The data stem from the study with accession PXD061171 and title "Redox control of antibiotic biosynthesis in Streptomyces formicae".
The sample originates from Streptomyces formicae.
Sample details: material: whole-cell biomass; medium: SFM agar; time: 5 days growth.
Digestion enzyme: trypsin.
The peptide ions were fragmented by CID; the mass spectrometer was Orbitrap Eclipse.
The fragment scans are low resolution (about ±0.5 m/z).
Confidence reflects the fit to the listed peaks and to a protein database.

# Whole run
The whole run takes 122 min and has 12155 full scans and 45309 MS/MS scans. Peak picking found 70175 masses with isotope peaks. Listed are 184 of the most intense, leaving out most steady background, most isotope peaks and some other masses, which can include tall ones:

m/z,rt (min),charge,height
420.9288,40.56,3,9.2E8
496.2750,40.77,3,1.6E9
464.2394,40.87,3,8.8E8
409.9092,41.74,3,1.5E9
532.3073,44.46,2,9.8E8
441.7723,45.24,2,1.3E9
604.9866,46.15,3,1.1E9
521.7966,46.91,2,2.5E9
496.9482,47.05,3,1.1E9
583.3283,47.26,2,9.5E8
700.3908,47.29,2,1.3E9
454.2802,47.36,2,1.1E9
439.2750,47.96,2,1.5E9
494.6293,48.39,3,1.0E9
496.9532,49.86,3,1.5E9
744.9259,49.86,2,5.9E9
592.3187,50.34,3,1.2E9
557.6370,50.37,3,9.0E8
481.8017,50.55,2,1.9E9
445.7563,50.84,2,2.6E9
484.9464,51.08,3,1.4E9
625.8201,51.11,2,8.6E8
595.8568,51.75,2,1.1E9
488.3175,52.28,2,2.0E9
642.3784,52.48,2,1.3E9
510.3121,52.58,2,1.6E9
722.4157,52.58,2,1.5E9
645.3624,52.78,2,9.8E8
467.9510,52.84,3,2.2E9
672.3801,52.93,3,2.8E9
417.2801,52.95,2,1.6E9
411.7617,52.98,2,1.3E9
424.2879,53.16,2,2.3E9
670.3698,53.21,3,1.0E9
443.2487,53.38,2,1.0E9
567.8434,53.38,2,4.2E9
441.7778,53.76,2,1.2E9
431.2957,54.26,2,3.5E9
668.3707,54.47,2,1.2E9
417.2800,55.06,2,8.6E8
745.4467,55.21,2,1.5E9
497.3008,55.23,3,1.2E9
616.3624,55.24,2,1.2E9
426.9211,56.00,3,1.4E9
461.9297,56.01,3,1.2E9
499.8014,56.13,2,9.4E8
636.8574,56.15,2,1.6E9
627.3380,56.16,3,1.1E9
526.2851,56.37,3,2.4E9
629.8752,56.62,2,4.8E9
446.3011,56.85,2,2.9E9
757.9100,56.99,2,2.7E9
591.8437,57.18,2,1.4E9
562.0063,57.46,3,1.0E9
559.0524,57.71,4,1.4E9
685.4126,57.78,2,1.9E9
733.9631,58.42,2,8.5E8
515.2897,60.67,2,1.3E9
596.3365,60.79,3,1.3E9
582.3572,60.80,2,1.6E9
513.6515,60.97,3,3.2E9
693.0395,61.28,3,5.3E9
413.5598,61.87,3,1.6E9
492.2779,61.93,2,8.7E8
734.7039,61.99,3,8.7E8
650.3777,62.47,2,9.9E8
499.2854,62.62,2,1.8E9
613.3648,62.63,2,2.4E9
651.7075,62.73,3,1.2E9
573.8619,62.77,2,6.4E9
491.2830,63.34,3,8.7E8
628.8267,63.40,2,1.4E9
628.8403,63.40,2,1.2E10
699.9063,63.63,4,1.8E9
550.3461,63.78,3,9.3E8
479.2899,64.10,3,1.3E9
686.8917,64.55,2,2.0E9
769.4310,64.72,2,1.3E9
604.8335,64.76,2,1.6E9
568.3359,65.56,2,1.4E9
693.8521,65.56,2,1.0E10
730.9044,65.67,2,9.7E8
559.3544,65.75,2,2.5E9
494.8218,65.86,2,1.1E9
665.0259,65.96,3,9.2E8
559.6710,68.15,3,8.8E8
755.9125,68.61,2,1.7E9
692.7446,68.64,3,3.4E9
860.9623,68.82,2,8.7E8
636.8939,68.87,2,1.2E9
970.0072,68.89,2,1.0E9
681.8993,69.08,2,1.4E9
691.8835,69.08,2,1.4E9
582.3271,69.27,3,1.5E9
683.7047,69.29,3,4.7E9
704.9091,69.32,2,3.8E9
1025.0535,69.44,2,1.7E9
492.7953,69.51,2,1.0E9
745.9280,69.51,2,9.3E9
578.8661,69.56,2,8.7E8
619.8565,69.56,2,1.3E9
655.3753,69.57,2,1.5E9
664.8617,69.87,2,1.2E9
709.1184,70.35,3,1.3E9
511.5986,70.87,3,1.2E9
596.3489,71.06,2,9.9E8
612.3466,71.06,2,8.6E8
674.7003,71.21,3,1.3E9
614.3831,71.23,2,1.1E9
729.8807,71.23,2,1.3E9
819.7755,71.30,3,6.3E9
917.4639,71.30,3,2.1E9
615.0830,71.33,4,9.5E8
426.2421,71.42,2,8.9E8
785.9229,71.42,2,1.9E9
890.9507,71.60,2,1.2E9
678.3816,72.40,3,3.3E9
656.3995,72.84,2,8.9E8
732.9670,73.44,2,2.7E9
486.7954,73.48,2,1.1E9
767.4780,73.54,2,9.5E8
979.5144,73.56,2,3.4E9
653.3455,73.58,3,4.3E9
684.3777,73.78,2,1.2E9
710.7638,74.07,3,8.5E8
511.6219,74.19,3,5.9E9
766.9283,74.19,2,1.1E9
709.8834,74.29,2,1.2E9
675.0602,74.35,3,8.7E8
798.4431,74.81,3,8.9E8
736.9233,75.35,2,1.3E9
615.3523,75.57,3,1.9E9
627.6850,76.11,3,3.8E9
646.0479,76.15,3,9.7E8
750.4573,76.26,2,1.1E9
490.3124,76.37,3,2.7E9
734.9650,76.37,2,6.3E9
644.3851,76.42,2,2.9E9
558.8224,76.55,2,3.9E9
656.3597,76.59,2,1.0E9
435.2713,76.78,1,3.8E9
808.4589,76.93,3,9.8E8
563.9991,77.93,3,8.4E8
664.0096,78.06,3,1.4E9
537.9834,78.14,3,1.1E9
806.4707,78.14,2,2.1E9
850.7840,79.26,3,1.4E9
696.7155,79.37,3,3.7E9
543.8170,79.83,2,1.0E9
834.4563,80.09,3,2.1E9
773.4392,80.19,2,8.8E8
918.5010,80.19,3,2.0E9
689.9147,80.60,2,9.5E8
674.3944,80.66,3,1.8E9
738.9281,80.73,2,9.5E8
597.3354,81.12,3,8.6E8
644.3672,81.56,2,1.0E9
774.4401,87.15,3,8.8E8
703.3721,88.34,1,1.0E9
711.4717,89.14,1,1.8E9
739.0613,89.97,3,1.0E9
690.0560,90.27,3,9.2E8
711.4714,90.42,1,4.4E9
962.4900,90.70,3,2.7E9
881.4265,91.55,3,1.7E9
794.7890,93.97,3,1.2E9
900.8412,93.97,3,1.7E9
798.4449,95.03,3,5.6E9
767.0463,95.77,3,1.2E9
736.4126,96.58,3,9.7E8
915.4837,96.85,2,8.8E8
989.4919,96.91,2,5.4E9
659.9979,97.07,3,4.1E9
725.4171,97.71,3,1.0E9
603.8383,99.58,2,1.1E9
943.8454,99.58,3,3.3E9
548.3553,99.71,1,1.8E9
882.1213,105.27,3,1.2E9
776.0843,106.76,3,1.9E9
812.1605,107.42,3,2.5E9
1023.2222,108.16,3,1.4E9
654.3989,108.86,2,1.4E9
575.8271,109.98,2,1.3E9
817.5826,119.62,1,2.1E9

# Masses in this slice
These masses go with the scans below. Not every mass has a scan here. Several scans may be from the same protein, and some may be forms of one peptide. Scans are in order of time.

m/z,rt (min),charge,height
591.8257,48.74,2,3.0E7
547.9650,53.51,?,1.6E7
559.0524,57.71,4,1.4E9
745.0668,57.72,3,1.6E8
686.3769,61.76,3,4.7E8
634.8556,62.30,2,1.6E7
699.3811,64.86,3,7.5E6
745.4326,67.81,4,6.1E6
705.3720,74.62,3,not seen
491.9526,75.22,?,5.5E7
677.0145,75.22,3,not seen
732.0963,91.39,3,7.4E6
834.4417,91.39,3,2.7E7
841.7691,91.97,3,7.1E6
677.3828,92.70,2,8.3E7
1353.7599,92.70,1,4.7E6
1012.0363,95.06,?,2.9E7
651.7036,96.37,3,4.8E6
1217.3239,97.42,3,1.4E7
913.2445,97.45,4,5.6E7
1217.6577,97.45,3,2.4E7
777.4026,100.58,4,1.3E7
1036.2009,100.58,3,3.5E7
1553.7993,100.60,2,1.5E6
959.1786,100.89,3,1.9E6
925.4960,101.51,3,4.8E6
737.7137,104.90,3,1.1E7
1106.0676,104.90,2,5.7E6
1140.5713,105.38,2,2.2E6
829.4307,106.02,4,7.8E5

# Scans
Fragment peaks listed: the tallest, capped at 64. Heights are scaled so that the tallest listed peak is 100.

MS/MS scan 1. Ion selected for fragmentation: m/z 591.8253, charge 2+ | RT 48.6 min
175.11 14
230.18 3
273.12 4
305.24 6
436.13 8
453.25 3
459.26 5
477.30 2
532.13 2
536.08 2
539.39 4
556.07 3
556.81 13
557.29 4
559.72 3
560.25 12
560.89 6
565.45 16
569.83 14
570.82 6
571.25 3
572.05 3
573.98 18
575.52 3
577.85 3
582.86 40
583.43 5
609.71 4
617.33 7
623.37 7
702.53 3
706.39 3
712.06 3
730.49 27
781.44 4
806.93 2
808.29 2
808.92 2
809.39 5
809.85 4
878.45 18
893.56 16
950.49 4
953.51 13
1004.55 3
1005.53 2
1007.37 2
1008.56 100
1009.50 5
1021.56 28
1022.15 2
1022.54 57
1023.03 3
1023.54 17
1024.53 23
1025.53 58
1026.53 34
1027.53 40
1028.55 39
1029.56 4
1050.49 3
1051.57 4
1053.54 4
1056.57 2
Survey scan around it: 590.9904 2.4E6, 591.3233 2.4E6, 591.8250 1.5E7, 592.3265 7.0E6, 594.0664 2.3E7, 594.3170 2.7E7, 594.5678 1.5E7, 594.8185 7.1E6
Possible peptides: {"[TMTpro]-PGTGIYDR": "99%"}
Fragment assignments:
1008.56: b_7
582.86: p-H2O(2+)
730.49: b_5
893.56: b_6
175.11: y_1
560.25: b_3
436.13: y_3-NH3
617.33: b_4
623.37: y_5
1009.50: b_7 13C
459.26: b_2
781.44: y_7
273.12: y_2-NH3
453.25: y_3
706.39: y_6-H2O

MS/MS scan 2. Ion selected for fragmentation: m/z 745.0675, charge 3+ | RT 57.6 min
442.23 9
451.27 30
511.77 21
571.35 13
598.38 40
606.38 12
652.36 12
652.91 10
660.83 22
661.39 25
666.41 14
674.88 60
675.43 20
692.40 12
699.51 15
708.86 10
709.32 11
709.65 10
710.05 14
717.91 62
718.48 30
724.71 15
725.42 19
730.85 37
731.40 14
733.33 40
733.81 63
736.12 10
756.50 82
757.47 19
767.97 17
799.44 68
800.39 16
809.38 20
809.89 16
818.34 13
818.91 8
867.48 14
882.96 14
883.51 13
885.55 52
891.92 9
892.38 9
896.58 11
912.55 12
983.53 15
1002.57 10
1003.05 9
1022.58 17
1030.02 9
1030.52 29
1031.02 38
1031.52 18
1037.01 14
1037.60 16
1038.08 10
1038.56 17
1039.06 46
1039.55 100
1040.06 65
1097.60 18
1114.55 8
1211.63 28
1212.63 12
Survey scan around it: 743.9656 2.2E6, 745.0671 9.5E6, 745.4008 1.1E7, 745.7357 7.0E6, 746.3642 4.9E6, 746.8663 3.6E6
Possible peptides: {"[TMTpro]-HELDLANNHEGTFK[TMTpro]": "99%"}
Fragment assignments:
756.50: y_4
799.44: b_4
717.91: y_10(2+)
674.88: b_9(2+)
885.55: y_5
598.38: y_2
451.27: y_1
1211.63: b_8
661.39: y_9(2+)
757.47: y_4 13C
1097.60: b_7
1022.58: y_6
767.97: b_11(2+)
800.39: b_4 13C
983.53: b_6
699.51: y_3
882.96: b_13-H2O(2+)
867.48: y_5-H2O
571.35: b_2
818.34: b_12(2+)
912.55: b_5
1212.63: b_8 13C
606.38: b_8(2+)
896.58: y_13(2+)
891.92: b_13(2+)
442.23: b_1

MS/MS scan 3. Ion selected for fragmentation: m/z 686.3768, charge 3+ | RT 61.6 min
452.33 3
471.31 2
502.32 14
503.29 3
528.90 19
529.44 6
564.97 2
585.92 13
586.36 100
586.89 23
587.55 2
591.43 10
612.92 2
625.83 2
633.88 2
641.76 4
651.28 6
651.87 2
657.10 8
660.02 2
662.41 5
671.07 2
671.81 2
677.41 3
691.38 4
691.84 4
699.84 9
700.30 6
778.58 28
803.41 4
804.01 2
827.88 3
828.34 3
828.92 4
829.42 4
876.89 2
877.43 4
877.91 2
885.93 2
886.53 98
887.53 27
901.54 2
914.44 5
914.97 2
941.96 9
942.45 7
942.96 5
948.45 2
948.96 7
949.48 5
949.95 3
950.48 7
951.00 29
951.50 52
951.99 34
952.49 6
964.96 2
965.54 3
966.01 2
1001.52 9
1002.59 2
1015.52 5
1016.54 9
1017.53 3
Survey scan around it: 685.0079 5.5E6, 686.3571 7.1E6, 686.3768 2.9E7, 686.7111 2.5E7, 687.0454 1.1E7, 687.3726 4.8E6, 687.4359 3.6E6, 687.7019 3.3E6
Possible peptides: {"[TMTpro]-FGK[TMTpro]DDPATDVVER": "99%"}
Fragment assignments:
586.36: b_5(2+)
886.53: y_8
778.58: b_9(2+)
887.53: y_8 13C
528.90: b_4(2+)
502.32: y_4
1001.52: y_9
941.96: b_12(2+)
452.33: b_1
503.29: y_4 13C
1002.59: y_9 13C

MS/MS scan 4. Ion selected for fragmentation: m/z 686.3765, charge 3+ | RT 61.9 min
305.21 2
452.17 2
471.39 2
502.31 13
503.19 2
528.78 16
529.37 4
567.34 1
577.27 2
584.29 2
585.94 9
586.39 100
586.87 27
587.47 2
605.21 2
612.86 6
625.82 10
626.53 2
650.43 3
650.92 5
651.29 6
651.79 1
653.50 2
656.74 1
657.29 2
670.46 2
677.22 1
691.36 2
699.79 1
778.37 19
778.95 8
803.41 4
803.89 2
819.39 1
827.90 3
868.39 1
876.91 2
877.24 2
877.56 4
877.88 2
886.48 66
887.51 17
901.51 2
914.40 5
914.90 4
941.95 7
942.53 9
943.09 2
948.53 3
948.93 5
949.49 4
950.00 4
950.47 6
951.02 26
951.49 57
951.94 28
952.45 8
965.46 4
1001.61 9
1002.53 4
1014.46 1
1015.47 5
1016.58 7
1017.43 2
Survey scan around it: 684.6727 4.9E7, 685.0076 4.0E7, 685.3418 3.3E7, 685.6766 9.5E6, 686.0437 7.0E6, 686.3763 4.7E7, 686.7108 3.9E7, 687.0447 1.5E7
Same precursor as scan 3 and at about the same time. The peaks in common include scan 3's b_4(2+), b_5(2+), b_9(2+), y_4, y_8 and y_9.
Possible peptides: {"[TMTpro]-FGK[TMTpro]DDPATDVVER": "99%"}
Fragment assignments:
586.39: b_5(2+)
886.48: y_8
778.37: b_9(2+)
887.51: y_8 13C
528.78: b_4(2+)
502.31: y_4
625.82: b_6-H2O(2+)
1001.61: y_9
803.41: y_12(2+)
877.56: b_11(2+)
1002.53: y_9 13C
503.19: y_4 13C
471.39: b_3(2+)
670.46: b_7(2+)

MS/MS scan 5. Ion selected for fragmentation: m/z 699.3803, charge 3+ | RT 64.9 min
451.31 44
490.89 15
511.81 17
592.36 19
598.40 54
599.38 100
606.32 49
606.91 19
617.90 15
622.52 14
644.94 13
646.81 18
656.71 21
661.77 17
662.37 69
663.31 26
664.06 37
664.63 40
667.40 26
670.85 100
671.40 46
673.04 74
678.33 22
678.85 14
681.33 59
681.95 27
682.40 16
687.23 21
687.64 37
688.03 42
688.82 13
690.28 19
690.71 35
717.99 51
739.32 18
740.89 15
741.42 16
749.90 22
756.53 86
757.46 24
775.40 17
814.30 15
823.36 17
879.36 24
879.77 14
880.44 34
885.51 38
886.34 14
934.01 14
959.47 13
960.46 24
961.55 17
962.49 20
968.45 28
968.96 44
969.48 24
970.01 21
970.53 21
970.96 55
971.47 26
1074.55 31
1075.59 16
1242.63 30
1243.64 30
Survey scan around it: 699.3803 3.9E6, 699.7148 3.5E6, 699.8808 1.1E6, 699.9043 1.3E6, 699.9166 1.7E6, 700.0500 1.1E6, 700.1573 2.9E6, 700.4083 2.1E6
Compared with scan 2, this peptide measures about 137.06 Da lighter. The peaks in common include that scan's y_1, y_2, y_4, y_5 and y_10(2+). Shifted by that mass, divided by the ion's charge: that scan's b_4 to 662.37 (b_3 here), b_7 to 960.46 (b_6 here), b_8 to 1074.55 (b_7 here), b_9(2+) to 606.32 (b_8(2+) here), b_12(2+) to 749.90 (b_11(2+) here).
Possible peptides: {"[TMTpro]-ELDLANNHEGTFK[TMTpro]": "99%"}
Fragment assignments:
670.85: b_9(2+)
756.53: y_4
662.37: b_3
598.40: y_2
717.99: y_10(2+)
606.32: b_8(2+)
451.31: y_1
885.51: y_5
1074.55: b_7
663.31: b_3 13C
960.46: b_6
749.90: b_11(2+)
511.81: y_6(2+)
961.55: b_6 13C
775.40: y_11(2+) or b_4
1075.59: b_7 13C
740.89: b_11-H2O(2+)
886.34: y_5 13C

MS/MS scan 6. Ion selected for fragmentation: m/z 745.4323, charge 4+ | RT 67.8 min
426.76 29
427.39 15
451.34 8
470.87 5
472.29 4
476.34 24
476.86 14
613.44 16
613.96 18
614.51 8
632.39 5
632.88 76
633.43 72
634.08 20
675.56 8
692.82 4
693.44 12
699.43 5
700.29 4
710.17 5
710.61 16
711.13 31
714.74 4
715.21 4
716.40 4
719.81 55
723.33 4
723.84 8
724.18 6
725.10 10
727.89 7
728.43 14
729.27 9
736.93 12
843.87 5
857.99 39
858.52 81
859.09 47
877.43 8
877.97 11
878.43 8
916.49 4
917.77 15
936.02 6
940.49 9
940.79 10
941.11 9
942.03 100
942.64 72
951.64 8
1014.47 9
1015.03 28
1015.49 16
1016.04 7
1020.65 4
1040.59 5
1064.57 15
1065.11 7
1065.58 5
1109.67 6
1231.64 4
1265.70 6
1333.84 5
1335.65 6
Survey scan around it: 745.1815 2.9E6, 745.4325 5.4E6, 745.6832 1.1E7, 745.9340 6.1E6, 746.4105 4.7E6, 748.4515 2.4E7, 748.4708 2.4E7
Possible peptides: {"[TMTpro]-K[TMTpro]DVPTDPYGGDWVGK[TMTpro]K[TMTpro]": "99%"}
Fragment assignments:
632.88: b_6(2+)
857.99: y_10(2+)
426.76: b_2(2+)
1015.03: y_13(2+)
476.34: b_3(2+)
613.44: y_5(2+)
1064.57: y_14(2+)
728.43: y_8(2+)
877.97: b_11(2+)
940.79: y_3
951.64: b_3
451.34: y_1
1333.84: a_7
470.87: y_3(2+)
699.43: y_7(2+)

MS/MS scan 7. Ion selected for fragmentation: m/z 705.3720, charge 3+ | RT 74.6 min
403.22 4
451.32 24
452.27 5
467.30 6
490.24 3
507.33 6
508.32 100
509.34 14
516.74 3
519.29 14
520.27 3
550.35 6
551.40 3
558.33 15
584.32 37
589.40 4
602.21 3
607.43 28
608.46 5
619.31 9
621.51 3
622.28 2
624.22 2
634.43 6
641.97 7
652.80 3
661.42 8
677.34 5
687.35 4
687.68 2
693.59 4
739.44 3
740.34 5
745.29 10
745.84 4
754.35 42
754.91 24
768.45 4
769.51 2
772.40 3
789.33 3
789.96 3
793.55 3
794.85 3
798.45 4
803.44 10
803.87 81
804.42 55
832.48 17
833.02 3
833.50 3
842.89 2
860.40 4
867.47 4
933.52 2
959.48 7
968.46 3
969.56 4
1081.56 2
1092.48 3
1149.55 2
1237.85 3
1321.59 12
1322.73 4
Possible peptides: {"[TMTpro]-DVPTDPYGGDWVGK[TMTpro]": "99%"}
Fragment assignments:
508.32: y_2
803.87: b_12(2+)
754.35: b_11(2+)
584.32: y_8-H2O(2+)
607.43: y_3
451.32: y_1
832.48: b_5 or b_13(2+)
519.29: b_2
509.34: y_2 13C
1321.59: b_10
745.29: b_11-H2O(2+)
661.42: b_10(2+)
641.97: y_9(2+)
608.46: y_3 13C
452.27: y_1 13C
1322.73: b_10 13C
798.45: y_12(2+)
589.40: y_3-H2O
793.55: y_4
1092.48: b_7
520.27: b_2 13C
1149.55: b_8

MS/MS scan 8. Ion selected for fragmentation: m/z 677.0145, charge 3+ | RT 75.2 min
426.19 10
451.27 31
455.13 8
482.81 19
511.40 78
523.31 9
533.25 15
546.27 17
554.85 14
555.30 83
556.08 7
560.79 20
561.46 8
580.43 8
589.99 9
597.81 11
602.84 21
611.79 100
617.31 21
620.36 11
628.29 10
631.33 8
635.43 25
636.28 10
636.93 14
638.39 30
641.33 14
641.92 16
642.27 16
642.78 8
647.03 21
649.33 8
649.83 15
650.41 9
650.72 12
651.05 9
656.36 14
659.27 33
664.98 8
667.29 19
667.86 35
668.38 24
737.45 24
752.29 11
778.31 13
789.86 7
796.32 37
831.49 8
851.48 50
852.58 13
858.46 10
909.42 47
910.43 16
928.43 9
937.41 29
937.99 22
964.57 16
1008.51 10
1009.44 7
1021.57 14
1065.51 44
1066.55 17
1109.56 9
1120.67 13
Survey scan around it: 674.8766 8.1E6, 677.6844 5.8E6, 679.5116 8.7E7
Possible peptides: {"[TMTpro]-ADFVNIGVIESEHGTH": "99%"}
Fragment assignments:
511.40: b_7(2+)
851.48: b_5
909.42: y_8
1065.51: y_10
796.32: y_7
451.27: y_4
638.39: b_3
937.41: b_15(2+)
737.45: b_4
617.31: b_9(2+)
647.03: y_12(2+)
560.79: b_8(2+)
667.29: y_6
1066.55: y_10 13C
964.57: b_6
910.43: y_8 13C
533.25: y_10(2+)
1021.57: b_7
1120.67: b_8
852.58: b_5 13C
778.31: y_7-H2O
620.36: b_3-H2O
1008.51: y_9
858.46: b_13(2+)
589.99: y_11(2+)
649.33: y_6-H2O
455.13: y_8(2+)
789.86: b_12(2+)
1009.44: y_9 13C

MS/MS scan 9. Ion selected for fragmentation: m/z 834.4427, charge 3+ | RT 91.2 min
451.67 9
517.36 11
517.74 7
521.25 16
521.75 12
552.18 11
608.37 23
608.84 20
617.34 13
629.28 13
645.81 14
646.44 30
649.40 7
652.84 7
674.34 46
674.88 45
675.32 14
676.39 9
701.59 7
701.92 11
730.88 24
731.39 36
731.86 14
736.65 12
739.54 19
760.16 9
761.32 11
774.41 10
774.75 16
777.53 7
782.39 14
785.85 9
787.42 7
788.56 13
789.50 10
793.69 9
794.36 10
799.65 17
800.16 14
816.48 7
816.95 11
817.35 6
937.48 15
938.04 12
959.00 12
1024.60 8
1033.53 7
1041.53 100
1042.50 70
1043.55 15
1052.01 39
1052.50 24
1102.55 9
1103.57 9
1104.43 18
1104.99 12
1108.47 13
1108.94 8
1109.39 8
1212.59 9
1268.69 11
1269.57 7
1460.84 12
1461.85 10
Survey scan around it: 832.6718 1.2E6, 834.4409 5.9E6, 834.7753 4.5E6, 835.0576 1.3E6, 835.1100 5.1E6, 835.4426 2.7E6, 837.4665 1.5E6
Possible peptides: {"[TMTpro]-GVDIVNMSIGGLPALNDGNNAR": "90%"}
Fragment assignments:
1041.53: y_10
1042.50: y_10 13C
674.34: b_11(2+)
731.39: b_12(2+)
646.44: y_6
521.25: y_10(2+)
788.56: b_5
629.28: y_6-NH3
1460.84: b_12
1268.69: y_13
1461.85: b_12 13C
1102.55: b_8-H2O
760.16: y_7
1269.57: y_13 13C
1033.53: b_7

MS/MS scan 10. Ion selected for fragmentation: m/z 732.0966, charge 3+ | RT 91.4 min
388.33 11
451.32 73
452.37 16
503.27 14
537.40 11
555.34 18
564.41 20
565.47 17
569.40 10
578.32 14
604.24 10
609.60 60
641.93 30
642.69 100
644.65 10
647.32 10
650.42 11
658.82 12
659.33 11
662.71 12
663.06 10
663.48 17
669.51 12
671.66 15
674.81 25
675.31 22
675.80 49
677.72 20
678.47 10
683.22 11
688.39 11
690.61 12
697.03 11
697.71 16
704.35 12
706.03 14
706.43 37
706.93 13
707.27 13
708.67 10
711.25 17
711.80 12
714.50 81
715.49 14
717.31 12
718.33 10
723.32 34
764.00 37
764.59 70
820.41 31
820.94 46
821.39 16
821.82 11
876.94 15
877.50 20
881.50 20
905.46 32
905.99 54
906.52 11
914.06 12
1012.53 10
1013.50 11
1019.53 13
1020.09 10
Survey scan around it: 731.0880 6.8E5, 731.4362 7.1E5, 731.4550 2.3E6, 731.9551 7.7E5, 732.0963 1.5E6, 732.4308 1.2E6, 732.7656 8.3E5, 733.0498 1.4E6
Possible peptides: {"GITIGILDSGIDLGHPALK[TMTpro]": "99%"}
Fragment assignments:
714.50: y_4-H2O
451.32: y_1
905.99: y_15(2+)
675.80: y_17(3+)
820.94: y_13(2+)
764.00: y_12(2+)
706.43: y_11(2+)
641.93: y_16(3+)
564.41: y_2
555.34: b_6
452.37: y_1 13C
876.94: y_14(2+)
715.49: y_4-H2O 13C
650.42: b_7-H2O
663.06: y_10(2+)

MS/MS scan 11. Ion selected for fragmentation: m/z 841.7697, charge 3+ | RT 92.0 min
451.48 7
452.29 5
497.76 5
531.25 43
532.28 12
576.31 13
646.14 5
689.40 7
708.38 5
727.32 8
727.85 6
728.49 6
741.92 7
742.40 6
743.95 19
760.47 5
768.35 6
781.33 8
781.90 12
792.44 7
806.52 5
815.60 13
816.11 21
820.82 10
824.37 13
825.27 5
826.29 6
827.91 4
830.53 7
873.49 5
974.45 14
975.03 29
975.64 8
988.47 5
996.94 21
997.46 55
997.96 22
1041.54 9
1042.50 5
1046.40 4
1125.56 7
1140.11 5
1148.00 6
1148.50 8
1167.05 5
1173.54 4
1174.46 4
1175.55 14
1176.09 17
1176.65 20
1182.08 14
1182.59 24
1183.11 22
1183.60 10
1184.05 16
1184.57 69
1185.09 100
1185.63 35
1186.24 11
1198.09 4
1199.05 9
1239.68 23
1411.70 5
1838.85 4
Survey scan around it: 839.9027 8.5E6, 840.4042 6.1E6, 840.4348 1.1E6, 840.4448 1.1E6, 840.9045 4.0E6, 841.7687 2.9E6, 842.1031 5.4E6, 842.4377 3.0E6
Possible peptides: no peptide assigned

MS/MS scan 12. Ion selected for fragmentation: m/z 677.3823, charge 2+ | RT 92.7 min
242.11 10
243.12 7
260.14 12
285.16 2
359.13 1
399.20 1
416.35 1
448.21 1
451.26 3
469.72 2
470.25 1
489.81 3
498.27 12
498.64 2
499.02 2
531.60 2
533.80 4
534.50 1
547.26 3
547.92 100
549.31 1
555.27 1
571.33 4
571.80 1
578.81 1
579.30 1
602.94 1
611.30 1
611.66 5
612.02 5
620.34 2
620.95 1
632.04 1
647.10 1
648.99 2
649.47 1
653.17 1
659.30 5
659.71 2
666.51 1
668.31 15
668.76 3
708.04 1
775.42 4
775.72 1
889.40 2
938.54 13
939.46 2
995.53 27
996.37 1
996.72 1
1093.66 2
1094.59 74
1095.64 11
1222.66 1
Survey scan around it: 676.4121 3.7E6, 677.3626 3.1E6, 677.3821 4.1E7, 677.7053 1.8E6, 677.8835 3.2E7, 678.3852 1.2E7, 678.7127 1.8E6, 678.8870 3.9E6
Possible peptides: {"[TMTpro]-LIDEYGVQL": "99%"}
Fragment assignments:
1094.59: b_7
995.53: b_6
668.31: p-H2O(2+)
938.54: b_5
260.14: y_2
1095.64: b_7 13C
242.11: y_2-H2O
775.42: b_4
939.46: b_5 13C
996.37: b_6 13C

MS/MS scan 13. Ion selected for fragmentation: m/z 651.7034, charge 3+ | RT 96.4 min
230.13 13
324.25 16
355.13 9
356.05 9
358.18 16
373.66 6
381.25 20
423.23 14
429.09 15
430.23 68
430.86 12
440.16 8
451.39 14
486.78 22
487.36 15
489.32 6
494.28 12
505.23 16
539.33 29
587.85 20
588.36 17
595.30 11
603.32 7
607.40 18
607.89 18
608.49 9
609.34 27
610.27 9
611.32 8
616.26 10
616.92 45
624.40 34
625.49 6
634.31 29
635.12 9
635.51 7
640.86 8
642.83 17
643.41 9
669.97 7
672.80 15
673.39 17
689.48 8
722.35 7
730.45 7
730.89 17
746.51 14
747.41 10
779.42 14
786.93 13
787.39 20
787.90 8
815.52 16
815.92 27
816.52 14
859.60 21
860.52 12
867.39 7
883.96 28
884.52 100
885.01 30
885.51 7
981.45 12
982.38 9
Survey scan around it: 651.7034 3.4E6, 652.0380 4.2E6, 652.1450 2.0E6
Possible peptides: {"[TMTpro]-GITIGILDSGIDLGHPA": "99%"}
Fragment assignments:
430.23: b_6(2+)
883.96: b_15(2+)
609.34: y_6
859.60: b_6
587.85: b_9(2+)
381.25: y_4
324.25: y_3
815.52: b_14(2+)
746.51: b_5
779.42: y_8
786.93: b_13(2+)
860.52: b_6 13C
494.28: y_5
981.45: y_10
982.38: y_10 13C
610.27: y_6 13C
730.45: b_12(2+)
722.35: y_7

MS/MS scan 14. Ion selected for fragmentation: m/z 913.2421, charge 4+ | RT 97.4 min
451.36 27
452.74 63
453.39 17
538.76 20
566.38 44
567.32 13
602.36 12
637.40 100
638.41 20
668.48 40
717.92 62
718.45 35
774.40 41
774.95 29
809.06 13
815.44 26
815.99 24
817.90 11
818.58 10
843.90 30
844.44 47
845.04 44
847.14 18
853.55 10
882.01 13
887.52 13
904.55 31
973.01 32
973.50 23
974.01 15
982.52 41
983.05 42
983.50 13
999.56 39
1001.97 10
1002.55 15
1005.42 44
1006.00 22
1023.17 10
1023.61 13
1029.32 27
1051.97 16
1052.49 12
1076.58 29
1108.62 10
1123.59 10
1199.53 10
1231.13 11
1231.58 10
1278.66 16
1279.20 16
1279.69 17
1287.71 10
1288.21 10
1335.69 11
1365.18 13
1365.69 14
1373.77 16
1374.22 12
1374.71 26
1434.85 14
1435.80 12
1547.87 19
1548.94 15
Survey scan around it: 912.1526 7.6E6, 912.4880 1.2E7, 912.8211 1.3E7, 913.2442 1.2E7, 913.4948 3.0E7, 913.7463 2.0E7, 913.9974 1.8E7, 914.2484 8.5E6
Possible peptides: {"[TMTpro]-LIDEYGVQLVISAGNSGPGANTIGDPGLADK[TMTpro]": "90%"}
Fragment assignments:
637.40: y_3
452.74: y_6(2+)
717.92: b_10(2+)
844.44: y_15(2+)
566.38: y_2
982.52: b_16(2+)
668.48: b_9(2+)
999.56: y_19-H2O(2+)
973.01: y_18(2+)
904.55: y_6
1076.58: y_8
451.36: y_1
815.44: y_14(2+)
638.41: y_3 13C
1547.87: b_11
1373.77: b_25(2+)
1278.66: y_24(2+) or b_23-H2O(2+)
1051.97: y_20(2+)
1548.94: b_11 13C
1434.85: b_10
567.32: y_2 13C
887.52: y_16(2+) or y_6-NH3
1435.80: b_10 13C
1335.69: b_9
1231.13: b_22(2+)
1287.71: b_23(2+)
1108.62: y_21(2+)
1123.59: b_20(2+)

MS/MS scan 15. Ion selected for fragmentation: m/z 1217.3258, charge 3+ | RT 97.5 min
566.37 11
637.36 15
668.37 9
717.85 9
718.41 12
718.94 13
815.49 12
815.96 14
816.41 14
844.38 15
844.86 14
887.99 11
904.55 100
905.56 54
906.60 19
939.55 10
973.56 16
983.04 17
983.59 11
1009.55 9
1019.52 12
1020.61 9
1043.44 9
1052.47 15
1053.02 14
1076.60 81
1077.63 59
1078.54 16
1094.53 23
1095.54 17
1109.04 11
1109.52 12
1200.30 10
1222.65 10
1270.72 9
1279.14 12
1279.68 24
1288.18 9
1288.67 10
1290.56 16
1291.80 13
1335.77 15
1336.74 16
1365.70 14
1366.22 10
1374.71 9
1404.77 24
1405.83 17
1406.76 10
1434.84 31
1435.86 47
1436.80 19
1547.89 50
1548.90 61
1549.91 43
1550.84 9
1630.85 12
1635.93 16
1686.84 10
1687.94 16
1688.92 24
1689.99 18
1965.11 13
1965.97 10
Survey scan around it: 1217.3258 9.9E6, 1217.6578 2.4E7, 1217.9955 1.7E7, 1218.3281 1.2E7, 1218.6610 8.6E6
The same neutral mass as scan 14, in a different charge state and at about the same time. The peaks in common include that scan's b_23(2+), y_2, y_3, y_6, y_8, y_14(2+), y_20(2+) and y_21(2+).
Possible peptides: {"[TMTpro]-LIDEYGVQLVISAGNSGPGANTIGDPGLADK[TMTpro]": "90%"}
Fragment assignments:
904.55: y_6
1076.60: y_8
1077.63: y_8 13C
905.56: y_6 13C
1547.89: b_11
1434.84: b_10
1404.77: y_11
1688.92: b_13-NH3
1094.53: b_7
1689.99: b_13-NH3 13C
1095.54: b_7 13C
1405.83: y_11 13C
1687.94: b_13-H2O
1336.74: b_9 13C
1052.47: y_20(2+)
1335.77: b_9
637.36: y_3
1019.52: y_7
815.49: y_14(2+)
566.37: y_2
1109.04: y_21(2+)
1686.84: y_15
1222.65: b_8
1020.61: y_7 13C
1288.18: b_23(2+)

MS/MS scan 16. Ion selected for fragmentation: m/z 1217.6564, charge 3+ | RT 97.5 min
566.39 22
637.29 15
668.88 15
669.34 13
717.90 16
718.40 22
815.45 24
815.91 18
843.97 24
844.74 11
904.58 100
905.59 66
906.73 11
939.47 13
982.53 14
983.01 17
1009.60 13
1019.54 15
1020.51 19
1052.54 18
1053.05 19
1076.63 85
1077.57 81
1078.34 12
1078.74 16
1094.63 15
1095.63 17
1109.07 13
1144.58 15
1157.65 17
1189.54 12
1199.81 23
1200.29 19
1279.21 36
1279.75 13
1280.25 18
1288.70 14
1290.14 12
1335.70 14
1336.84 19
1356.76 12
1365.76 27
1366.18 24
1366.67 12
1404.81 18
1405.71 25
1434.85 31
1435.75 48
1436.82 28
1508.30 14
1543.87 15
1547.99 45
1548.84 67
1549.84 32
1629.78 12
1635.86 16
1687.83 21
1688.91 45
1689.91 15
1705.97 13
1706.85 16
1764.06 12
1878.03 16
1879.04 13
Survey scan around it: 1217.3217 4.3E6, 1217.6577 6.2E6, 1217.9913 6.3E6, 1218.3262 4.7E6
Possible peptides: {"[TMTpro]-LIDEYGVQLVISAGNSGPGANTIGDPGLADK[TMTpro] picked at isotope +1": "40%", "[TMTpro]-LIDEYGVQLVISAGN[Deamidated]SGPGANTIGDPGLADK[TMTpro]": "20%", "[TMTpro]-LIDEYGVQ[Deamidated]LVISAGNSGPGANTIGDPGLADK[TMTpro]": "20%", "something unlisted": "20%"}
Fragment assignments under the best match:
904.58: y_6
1076.63: y_8
905.59: y_6 13C
1547.99: b_11
1688.91: b_13-NH3
1434.85: b_10
815.45: y_14(2+)
843.97: y_15(2+)
566.39: y_2
1404.81: y_11
1052.54: y_20(2+)
1706.85: b_13 13C
1689.91: b_13-NH3 13C
637.29: y_3
1019.54: y_7
1094.63: b_7
982.53: b_16(2+)
1335.70: b_9
1109.07: y_21(2+)
1705.97: b_13
1629.78: y_14
1356.76: y_26(2+)

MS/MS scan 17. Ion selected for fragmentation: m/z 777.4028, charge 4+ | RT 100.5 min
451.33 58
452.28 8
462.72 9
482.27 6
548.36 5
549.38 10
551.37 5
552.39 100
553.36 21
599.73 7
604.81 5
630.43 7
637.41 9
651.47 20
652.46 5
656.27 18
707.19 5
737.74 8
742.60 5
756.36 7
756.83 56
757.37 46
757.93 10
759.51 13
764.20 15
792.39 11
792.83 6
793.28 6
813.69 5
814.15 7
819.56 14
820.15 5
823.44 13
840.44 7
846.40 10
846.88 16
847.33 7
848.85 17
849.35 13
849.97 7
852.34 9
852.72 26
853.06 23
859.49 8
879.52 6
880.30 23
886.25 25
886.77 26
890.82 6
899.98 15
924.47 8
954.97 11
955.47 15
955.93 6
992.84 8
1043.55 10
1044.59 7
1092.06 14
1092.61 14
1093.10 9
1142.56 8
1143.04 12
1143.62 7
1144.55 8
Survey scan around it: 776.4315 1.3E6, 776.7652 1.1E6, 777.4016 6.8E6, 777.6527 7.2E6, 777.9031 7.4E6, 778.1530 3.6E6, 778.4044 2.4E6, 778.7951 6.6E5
Possible peptides: {"[TMTpro]-AC[Carbamidomethyl]TWTGGC[Carbamidomethyl]TNVALTEGMIDLVTK[TMTpro]": "99%"}
Fragment assignments:
552.39: y_2
451.33: y_1
756.83: b_11(2+)
553.36: y_2 13C
651.47: y_3
848.85: b_13(2+)
1092.06: y_18(2+)
823.44: b_4
792.39: b_12(2+)
954.97: y_15(2+) or b_15-H2O(2+)
637.41: b_3
1142.56: y_19(2+)
452.28: y_1 13C
924.47: b_5
879.52: y_5
652.46: y_3 13C

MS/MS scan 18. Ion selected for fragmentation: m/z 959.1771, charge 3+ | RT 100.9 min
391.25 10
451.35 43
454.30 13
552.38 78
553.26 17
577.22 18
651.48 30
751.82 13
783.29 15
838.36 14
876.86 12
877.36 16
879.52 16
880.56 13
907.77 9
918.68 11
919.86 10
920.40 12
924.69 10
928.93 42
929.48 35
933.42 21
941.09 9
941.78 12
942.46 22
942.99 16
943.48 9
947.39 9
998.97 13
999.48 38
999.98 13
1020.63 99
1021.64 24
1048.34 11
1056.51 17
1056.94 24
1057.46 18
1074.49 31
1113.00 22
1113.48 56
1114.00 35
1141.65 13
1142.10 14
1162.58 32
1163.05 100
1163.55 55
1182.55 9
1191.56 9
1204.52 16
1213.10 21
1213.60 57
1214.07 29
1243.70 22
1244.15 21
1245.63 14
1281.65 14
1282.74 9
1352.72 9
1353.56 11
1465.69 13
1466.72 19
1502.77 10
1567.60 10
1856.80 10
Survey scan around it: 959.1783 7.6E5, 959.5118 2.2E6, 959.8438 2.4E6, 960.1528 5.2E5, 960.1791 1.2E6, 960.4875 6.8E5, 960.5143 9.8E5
Against scan 17, the neutral mass is about 231.07 Da lighter. The peaks in common include scan 17's y_1, y_2, y_3 and y_5.
Possible peptides: {"[TMTpro]-TWTGGC[Carbamidomethyl]TNVALTEGMIDLVTK[TMTpro]": "90%"}
Fragment assignments:
1163.05: b_19(2+)
552.38: y_2
1213.60: b_20(2+)
1113.48: b_18(2+)
451.35: y_1
999.48: b_16(2+)
651.48: y_3
1056.94: b_17(2+)
942.46: b_15(2+)
933.42: b_15-H2O(2+)
553.26: y_2 13C
879.52: y_5
877.36: b_14(2+)
1281.65: b_9
1465.69: b_11
1182.55: b_8
1282.74: b_9 13C
1352.72: b_10

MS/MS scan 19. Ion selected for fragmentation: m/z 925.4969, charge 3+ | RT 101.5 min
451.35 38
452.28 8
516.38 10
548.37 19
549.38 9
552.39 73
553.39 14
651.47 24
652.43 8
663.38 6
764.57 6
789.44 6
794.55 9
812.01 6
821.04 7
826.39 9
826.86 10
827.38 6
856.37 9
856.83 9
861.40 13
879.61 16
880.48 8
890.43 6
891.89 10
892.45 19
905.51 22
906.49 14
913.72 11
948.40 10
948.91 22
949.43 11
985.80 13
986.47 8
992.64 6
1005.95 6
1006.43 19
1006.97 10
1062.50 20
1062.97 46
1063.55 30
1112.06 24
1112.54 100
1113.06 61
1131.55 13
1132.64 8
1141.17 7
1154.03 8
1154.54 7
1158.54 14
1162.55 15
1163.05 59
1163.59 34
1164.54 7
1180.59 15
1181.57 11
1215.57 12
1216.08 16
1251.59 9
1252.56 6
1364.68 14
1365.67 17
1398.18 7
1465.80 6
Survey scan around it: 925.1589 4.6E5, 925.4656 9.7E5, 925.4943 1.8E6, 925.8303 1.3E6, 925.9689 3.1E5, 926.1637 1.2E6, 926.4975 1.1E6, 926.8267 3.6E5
Against scan 18, this peptide measures about 101.04 Da lighter. Recurring here: that scan's y_1, y_2, y_3 and y_5. Moved by the same mass, divided by the ion's charge: scan 18's b_9 to 1180.59 (b_8 here), b_10 to 1251.59 (b_9 here), b_11 to 1364.68 (b_10 here), b_14(2+) to 826.86 (b_13(2+) here), b_15(2+) to 891.89 (b_14(2+) here).
Possible peptides: {"[TMTpro]-WTGGC[Carbamidomethyl]TNVALTEGMIDLVTK[TMTpro]": "99%"}
Fragment assignments:
1112.54: b_18(2+)
552.39: y_2
1163.05: b_19(2+)
1062.97: b_17(2+)
451.35: y_1
1163.59: b_8-NH3
1063.55: y_17(2+) or b_7-H2O
651.47: y_3
948.91: b_15(2+)
1006.43: b_16(2+)
879.61: y_5
1180.59: b_8
1364.68: b_10
553.39: y_2 13C
1181.57: b_8 13C
949.43: b_6-H2O
891.89: b_14(2+)
826.86: b_13(2+)
1251.59: b_9
880.48: y_5 13C
452.28: y_1 13C
652.43: y_3 13C
1164.54: b_8-NH3 13C
992.64: y_6
1252.56: b_9 13C
764.57: y_4
1465.80: b_11

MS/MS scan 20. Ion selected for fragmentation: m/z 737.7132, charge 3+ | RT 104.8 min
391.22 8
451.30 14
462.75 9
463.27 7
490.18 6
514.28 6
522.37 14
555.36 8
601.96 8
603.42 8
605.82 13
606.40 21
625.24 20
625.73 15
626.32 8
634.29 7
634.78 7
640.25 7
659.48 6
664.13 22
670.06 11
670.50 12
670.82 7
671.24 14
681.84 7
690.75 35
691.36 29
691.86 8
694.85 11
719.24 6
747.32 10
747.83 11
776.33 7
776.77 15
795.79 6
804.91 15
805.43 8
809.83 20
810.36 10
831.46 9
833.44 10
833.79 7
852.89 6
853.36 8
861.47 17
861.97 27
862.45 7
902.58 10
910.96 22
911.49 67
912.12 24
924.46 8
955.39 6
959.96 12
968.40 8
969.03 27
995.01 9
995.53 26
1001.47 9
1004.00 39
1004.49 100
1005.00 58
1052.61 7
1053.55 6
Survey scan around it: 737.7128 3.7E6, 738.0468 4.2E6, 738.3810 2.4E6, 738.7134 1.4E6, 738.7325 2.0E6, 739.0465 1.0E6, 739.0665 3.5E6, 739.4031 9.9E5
Possible peptides: {"[TMTpro]-GEQAYAQGTGLIDIVDAW": "90%"}
Fragment assignments:
1004.49: b_17(2+)
911.49: b_15(2+)
690.75: b_11(2+)
861.47: b_14(2+)
804.91: b_13(2+)
605.82: b_9(2+)
747.83: b_12(2+)
995.01: b_17-H2O(2+)
831.46: y_7
1001.47: y_9
391.22: y_3
603.42: y_5
853.36: b_5
924.46: b_6
634.29: b_10(2+)
1052.61: b_7
463.27: a_2
490.18: y_4

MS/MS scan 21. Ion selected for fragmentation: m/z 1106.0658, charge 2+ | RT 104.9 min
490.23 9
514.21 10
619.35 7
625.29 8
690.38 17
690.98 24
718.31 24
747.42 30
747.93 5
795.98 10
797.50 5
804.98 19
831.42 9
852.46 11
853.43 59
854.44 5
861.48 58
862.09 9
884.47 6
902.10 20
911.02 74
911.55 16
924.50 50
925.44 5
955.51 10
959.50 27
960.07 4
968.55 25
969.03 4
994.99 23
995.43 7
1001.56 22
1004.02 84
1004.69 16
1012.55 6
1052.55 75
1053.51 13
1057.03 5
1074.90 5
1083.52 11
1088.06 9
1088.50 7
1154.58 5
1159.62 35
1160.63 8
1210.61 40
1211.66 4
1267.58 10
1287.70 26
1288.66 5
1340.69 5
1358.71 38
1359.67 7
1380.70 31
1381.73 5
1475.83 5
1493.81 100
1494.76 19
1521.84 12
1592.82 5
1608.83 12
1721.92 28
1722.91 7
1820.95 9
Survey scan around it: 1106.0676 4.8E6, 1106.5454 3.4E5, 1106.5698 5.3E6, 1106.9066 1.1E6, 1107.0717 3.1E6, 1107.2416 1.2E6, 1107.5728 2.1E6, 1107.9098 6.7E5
Same neutral mass as scan 20, in a different charge state and at about the same time. Shared peaks include scan 20's b_5, b_6, b_7, y_4, y_7 and y_9.
Possible peptides: {"[TMTpro]-GEQAYAQGTGLIDIVDAW": "99%"}
Fragment assignments:
1493.81: b_12
1052.55: b_7
853.43: b_5
924.50: b_6
1210.61: b_9
1358.71: y_13
1159.62: y_11
1380.70: b_11
1721.92: b_14
1287.70: y_12
718.31: y_6
1001.56: y_9
1494.76: b_12 13C
690.38: b_4
1053.51: b_7 13C
1521.84: y_14
1608.83: b_13
1267.58: b_10
1820.95: b_15
831.42: y_7
490.23: y_4
1160.63: y_11 13C
619.35: b_3
1359.67: y_13 13C
1722.91: b_14 13C
854.44: b_5 13C
925.44: b_6 13C
1475.83: b_12-H2O
1288.66: y_12 13C
1381.73: b_11 13C
1340.69: y_13-H2O
1592.82: y_15
1211.66: b_9 13C

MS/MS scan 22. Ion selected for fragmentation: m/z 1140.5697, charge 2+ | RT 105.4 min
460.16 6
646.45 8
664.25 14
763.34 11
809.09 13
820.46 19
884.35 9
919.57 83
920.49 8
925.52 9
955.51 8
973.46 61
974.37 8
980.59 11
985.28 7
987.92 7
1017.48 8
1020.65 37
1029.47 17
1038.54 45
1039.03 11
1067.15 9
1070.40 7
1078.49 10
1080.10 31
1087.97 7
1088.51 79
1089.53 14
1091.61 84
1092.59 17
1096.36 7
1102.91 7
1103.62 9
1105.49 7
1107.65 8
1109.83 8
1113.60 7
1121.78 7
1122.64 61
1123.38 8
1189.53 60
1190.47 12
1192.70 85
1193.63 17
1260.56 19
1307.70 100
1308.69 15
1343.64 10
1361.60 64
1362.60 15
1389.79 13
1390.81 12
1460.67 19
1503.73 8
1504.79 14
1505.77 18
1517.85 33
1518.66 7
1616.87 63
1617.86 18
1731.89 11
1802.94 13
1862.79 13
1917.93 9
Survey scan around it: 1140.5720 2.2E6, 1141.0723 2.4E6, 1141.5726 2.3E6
Possible peptides: {"[TMTpro]-ITDWVTATDPIVDADGTW": "99%"}
Fragment assignments:
1307.70: b_9
1192.70: b_8
1091.61: b_7
919.57: b_5
1088.51: y_10
1361.60: y_13
1616.87: b_12
973.46: y_9
1189.53: y_11
1020.65: b_6
1517.85: b_11
1460.67: y_14
1260.56: y_12
820.46: b_4
1617.86: b_12 13C
1193.63: b_8 13C
1092.59: b_7 13C
1308.69: b_9 13C
1362.60: y_13 13C
1089.53: y_10 13C
664.25: y_6
1802.94: b_14
1862.79: y_17
1190.47: y_11 13C
763.34: y_7
1731.89: b_13
1343.64: y_13-H2O
1917.93: b_15
920.49: b_5 13C
974.37: y_9 13C
955.51: y_9-H2O
1518.66: b_11 13C
1070.40: y_10-H2O
460.16: y_4-H2O

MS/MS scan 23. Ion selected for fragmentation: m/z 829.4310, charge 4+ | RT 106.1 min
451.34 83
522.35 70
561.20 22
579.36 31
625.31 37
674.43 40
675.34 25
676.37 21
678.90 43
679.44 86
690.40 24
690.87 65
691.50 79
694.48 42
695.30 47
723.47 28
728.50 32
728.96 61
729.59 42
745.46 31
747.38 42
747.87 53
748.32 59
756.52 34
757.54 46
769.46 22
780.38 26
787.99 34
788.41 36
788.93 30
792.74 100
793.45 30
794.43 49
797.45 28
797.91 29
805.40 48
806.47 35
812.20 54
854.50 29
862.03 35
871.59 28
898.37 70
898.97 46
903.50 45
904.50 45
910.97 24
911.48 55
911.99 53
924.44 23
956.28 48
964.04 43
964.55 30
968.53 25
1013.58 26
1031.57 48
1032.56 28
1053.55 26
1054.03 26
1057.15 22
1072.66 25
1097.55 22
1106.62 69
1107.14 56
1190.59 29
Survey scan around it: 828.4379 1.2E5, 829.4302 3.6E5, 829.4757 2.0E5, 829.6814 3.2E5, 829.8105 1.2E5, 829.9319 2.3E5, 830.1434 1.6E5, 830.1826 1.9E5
Possible peptides: {"[TMTpro]-GEQAYAQGTGLIDIVDAWDAIEDGAK[TMTpro]": "90%"}
Fragment assignments:
451.34: y_1
522.35: y_2
694.48: y_4
579.36: y_3
1190.59: b_20(2+)
797.45: y_12(2+)
1053.55: y_17(2+)
910.97: b_15(2+)
690.40: b_4
924.44: b_6
1097.55: b_18(2+)

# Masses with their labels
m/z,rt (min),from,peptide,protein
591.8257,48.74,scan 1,[TMTpro]-PGTGIYDR,Outer membrane stress sensor protease DegS (A0A291Q840)
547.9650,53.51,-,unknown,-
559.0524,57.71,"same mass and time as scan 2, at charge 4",[TMTpro]-HELDLANNHEGTFK[TMTpro],Outer membrane stress sensor protease DegS (A0A291Q840)
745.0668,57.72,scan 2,[TMTpro]-HELDLANNHEGTFK[TMTpro],Outer membrane stress sensor protease DegS (A0A291Q840)
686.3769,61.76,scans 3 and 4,[TMTpro]-FGK[TMTpro]DDPATDVVER,Outer membrane stress sensor protease DegS (A0A291Q840)
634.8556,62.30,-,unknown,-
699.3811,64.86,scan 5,[TMTpro]-ELDLANNHEGTFK[TMTpro],Outer membrane stress sensor protease DegS (A0A291Q840)
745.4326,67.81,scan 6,[TMTpro]-K[TMTpro]DVPTDPYGGDWVGK[TMTpro]K[TMTpro],Outer membrane stress sensor protease DegS (A0A291Q840)
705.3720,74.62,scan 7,[TMTpro]-DVPTDPYGGDWVGK[TMTpro],Outer membrane stress sensor protease DegS (A0A291Q840)
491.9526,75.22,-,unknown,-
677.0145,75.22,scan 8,[TMTpro]-ADFVNIGVIESEHGTH,Outer membrane stress sensor protease DegS (A0A291Q840)
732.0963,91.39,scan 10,GITIGILDSGIDLGHPALK[TMTpro],Outer membrane stress sensor protease DegS (A0A291Q840)
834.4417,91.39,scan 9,[TMTpro]-GVDIVNMSIGGLPALNDGNNAR,Outer membrane stress sensor protease DegS (A0A291Q840)
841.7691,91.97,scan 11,unknown,-
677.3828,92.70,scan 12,[TMTpro]-LIDEYGVQL,Outer membrane stress sensor protease DegS (A0A291Q840)
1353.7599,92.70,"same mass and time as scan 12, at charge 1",[TMTpro]-LIDEYGVQL,Outer membrane stress sensor protease DegS (A0A291Q840)
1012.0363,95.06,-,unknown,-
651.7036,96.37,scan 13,[TMTpro]-GITIGILDSGIDLGHPA,Outer membrane stress sensor protease DegS (A0A291Q840)
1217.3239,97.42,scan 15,[TMTpro]-LIDEYGVQLVISAGNSGPGANTIGDPGLADK[TMTpro],Outer membrane stress sensor protease DegS (A0A291Q840)
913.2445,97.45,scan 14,[TMTpro]-LIDEYGVQLVISAGNSGPGANTIGDPGLADK[TMTpro],Outer membrane stress sensor protease DegS (A0A291Q840)
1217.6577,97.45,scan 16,[TMTpro]-LIDEYGVQLVISAGNSGPGANTIGDPGLADK[TMTpro] picked at isotope +1 (only a guess),"Outer membrane stress sensor protease DegS (A0A291Q840), if the peptide is right"
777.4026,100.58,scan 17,[TMTpro]-AC[Carbamidomethyl]TWTGGC[Carbamidomethyl]TNVALTEGMIDLVTK[TMTpro],Outer membrane stress sensor protease DegS (A0A291Q840)
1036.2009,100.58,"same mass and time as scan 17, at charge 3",[TMTpro]-AC[Carbamidomethyl]TWTGGC[Carbamidomethyl]TNVALTEGMIDLVTK[TMTpro],Outer membrane stress sensor protease DegS (A0A291Q840)
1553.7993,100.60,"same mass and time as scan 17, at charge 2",[TMTpro]-AC[Carbamidomethyl]TWTGGC[Carbamidomethyl]TNVALTEGMIDLVTK[TMTpro],Outer membrane stress sensor protease DegS (A0A291Q840)
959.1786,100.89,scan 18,[TMTpro]-TWTGGC[Carbamidomethyl]TNVALTEGMIDLVTK[TMTpro],Outer membrane stress sensor protease DegS (A0A291Q840)
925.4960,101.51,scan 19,[TMTpro]-WTGGC[Carbamidomethyl]TNVALTEGMIDLVTK[TMTpro],Outer membrane stress sensor protease DegS (A0A291Q840)
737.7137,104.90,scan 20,[TMTpro]-GEQAYAQGTGLIDIVDAW,Outer membrane stress sensor protease DegS (A0A291Q840)
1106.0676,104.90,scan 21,[TMTpro]-GEQAYAQGTGLIDIVDAW,Outer membrane stress sensor protease DegS (A0A291Q840)
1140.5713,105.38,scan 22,[TMTpro]-ITDWVTATDPIVDADGTW,Outer membrane stress sensor protease DegS (A0A291Q840)
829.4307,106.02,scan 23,[TMTpro]-GEQAYAQGTGLIDIVDAWDAIEDGAK[TMTpro],Outer membrane stress sensor protease DegS (A0A291Q840)

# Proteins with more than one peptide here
- Scans 1, 2, 3, 4, 5, 6, 7, 8, 9, 10, 12, 13, 14, 15, 17, 18, 19, 20, 21, 22 and 23: 18 peptides of Outer membrane stress sensor protease DegS (KY5_2774, A0A291Q840). These scans cover residues 195-213, 222-239, 333-345, 354-385, 414-436, 438-459, 466-496, 620-645, 666-673 and 701-714 of its 1094 residues. Scan 16 may belong here too.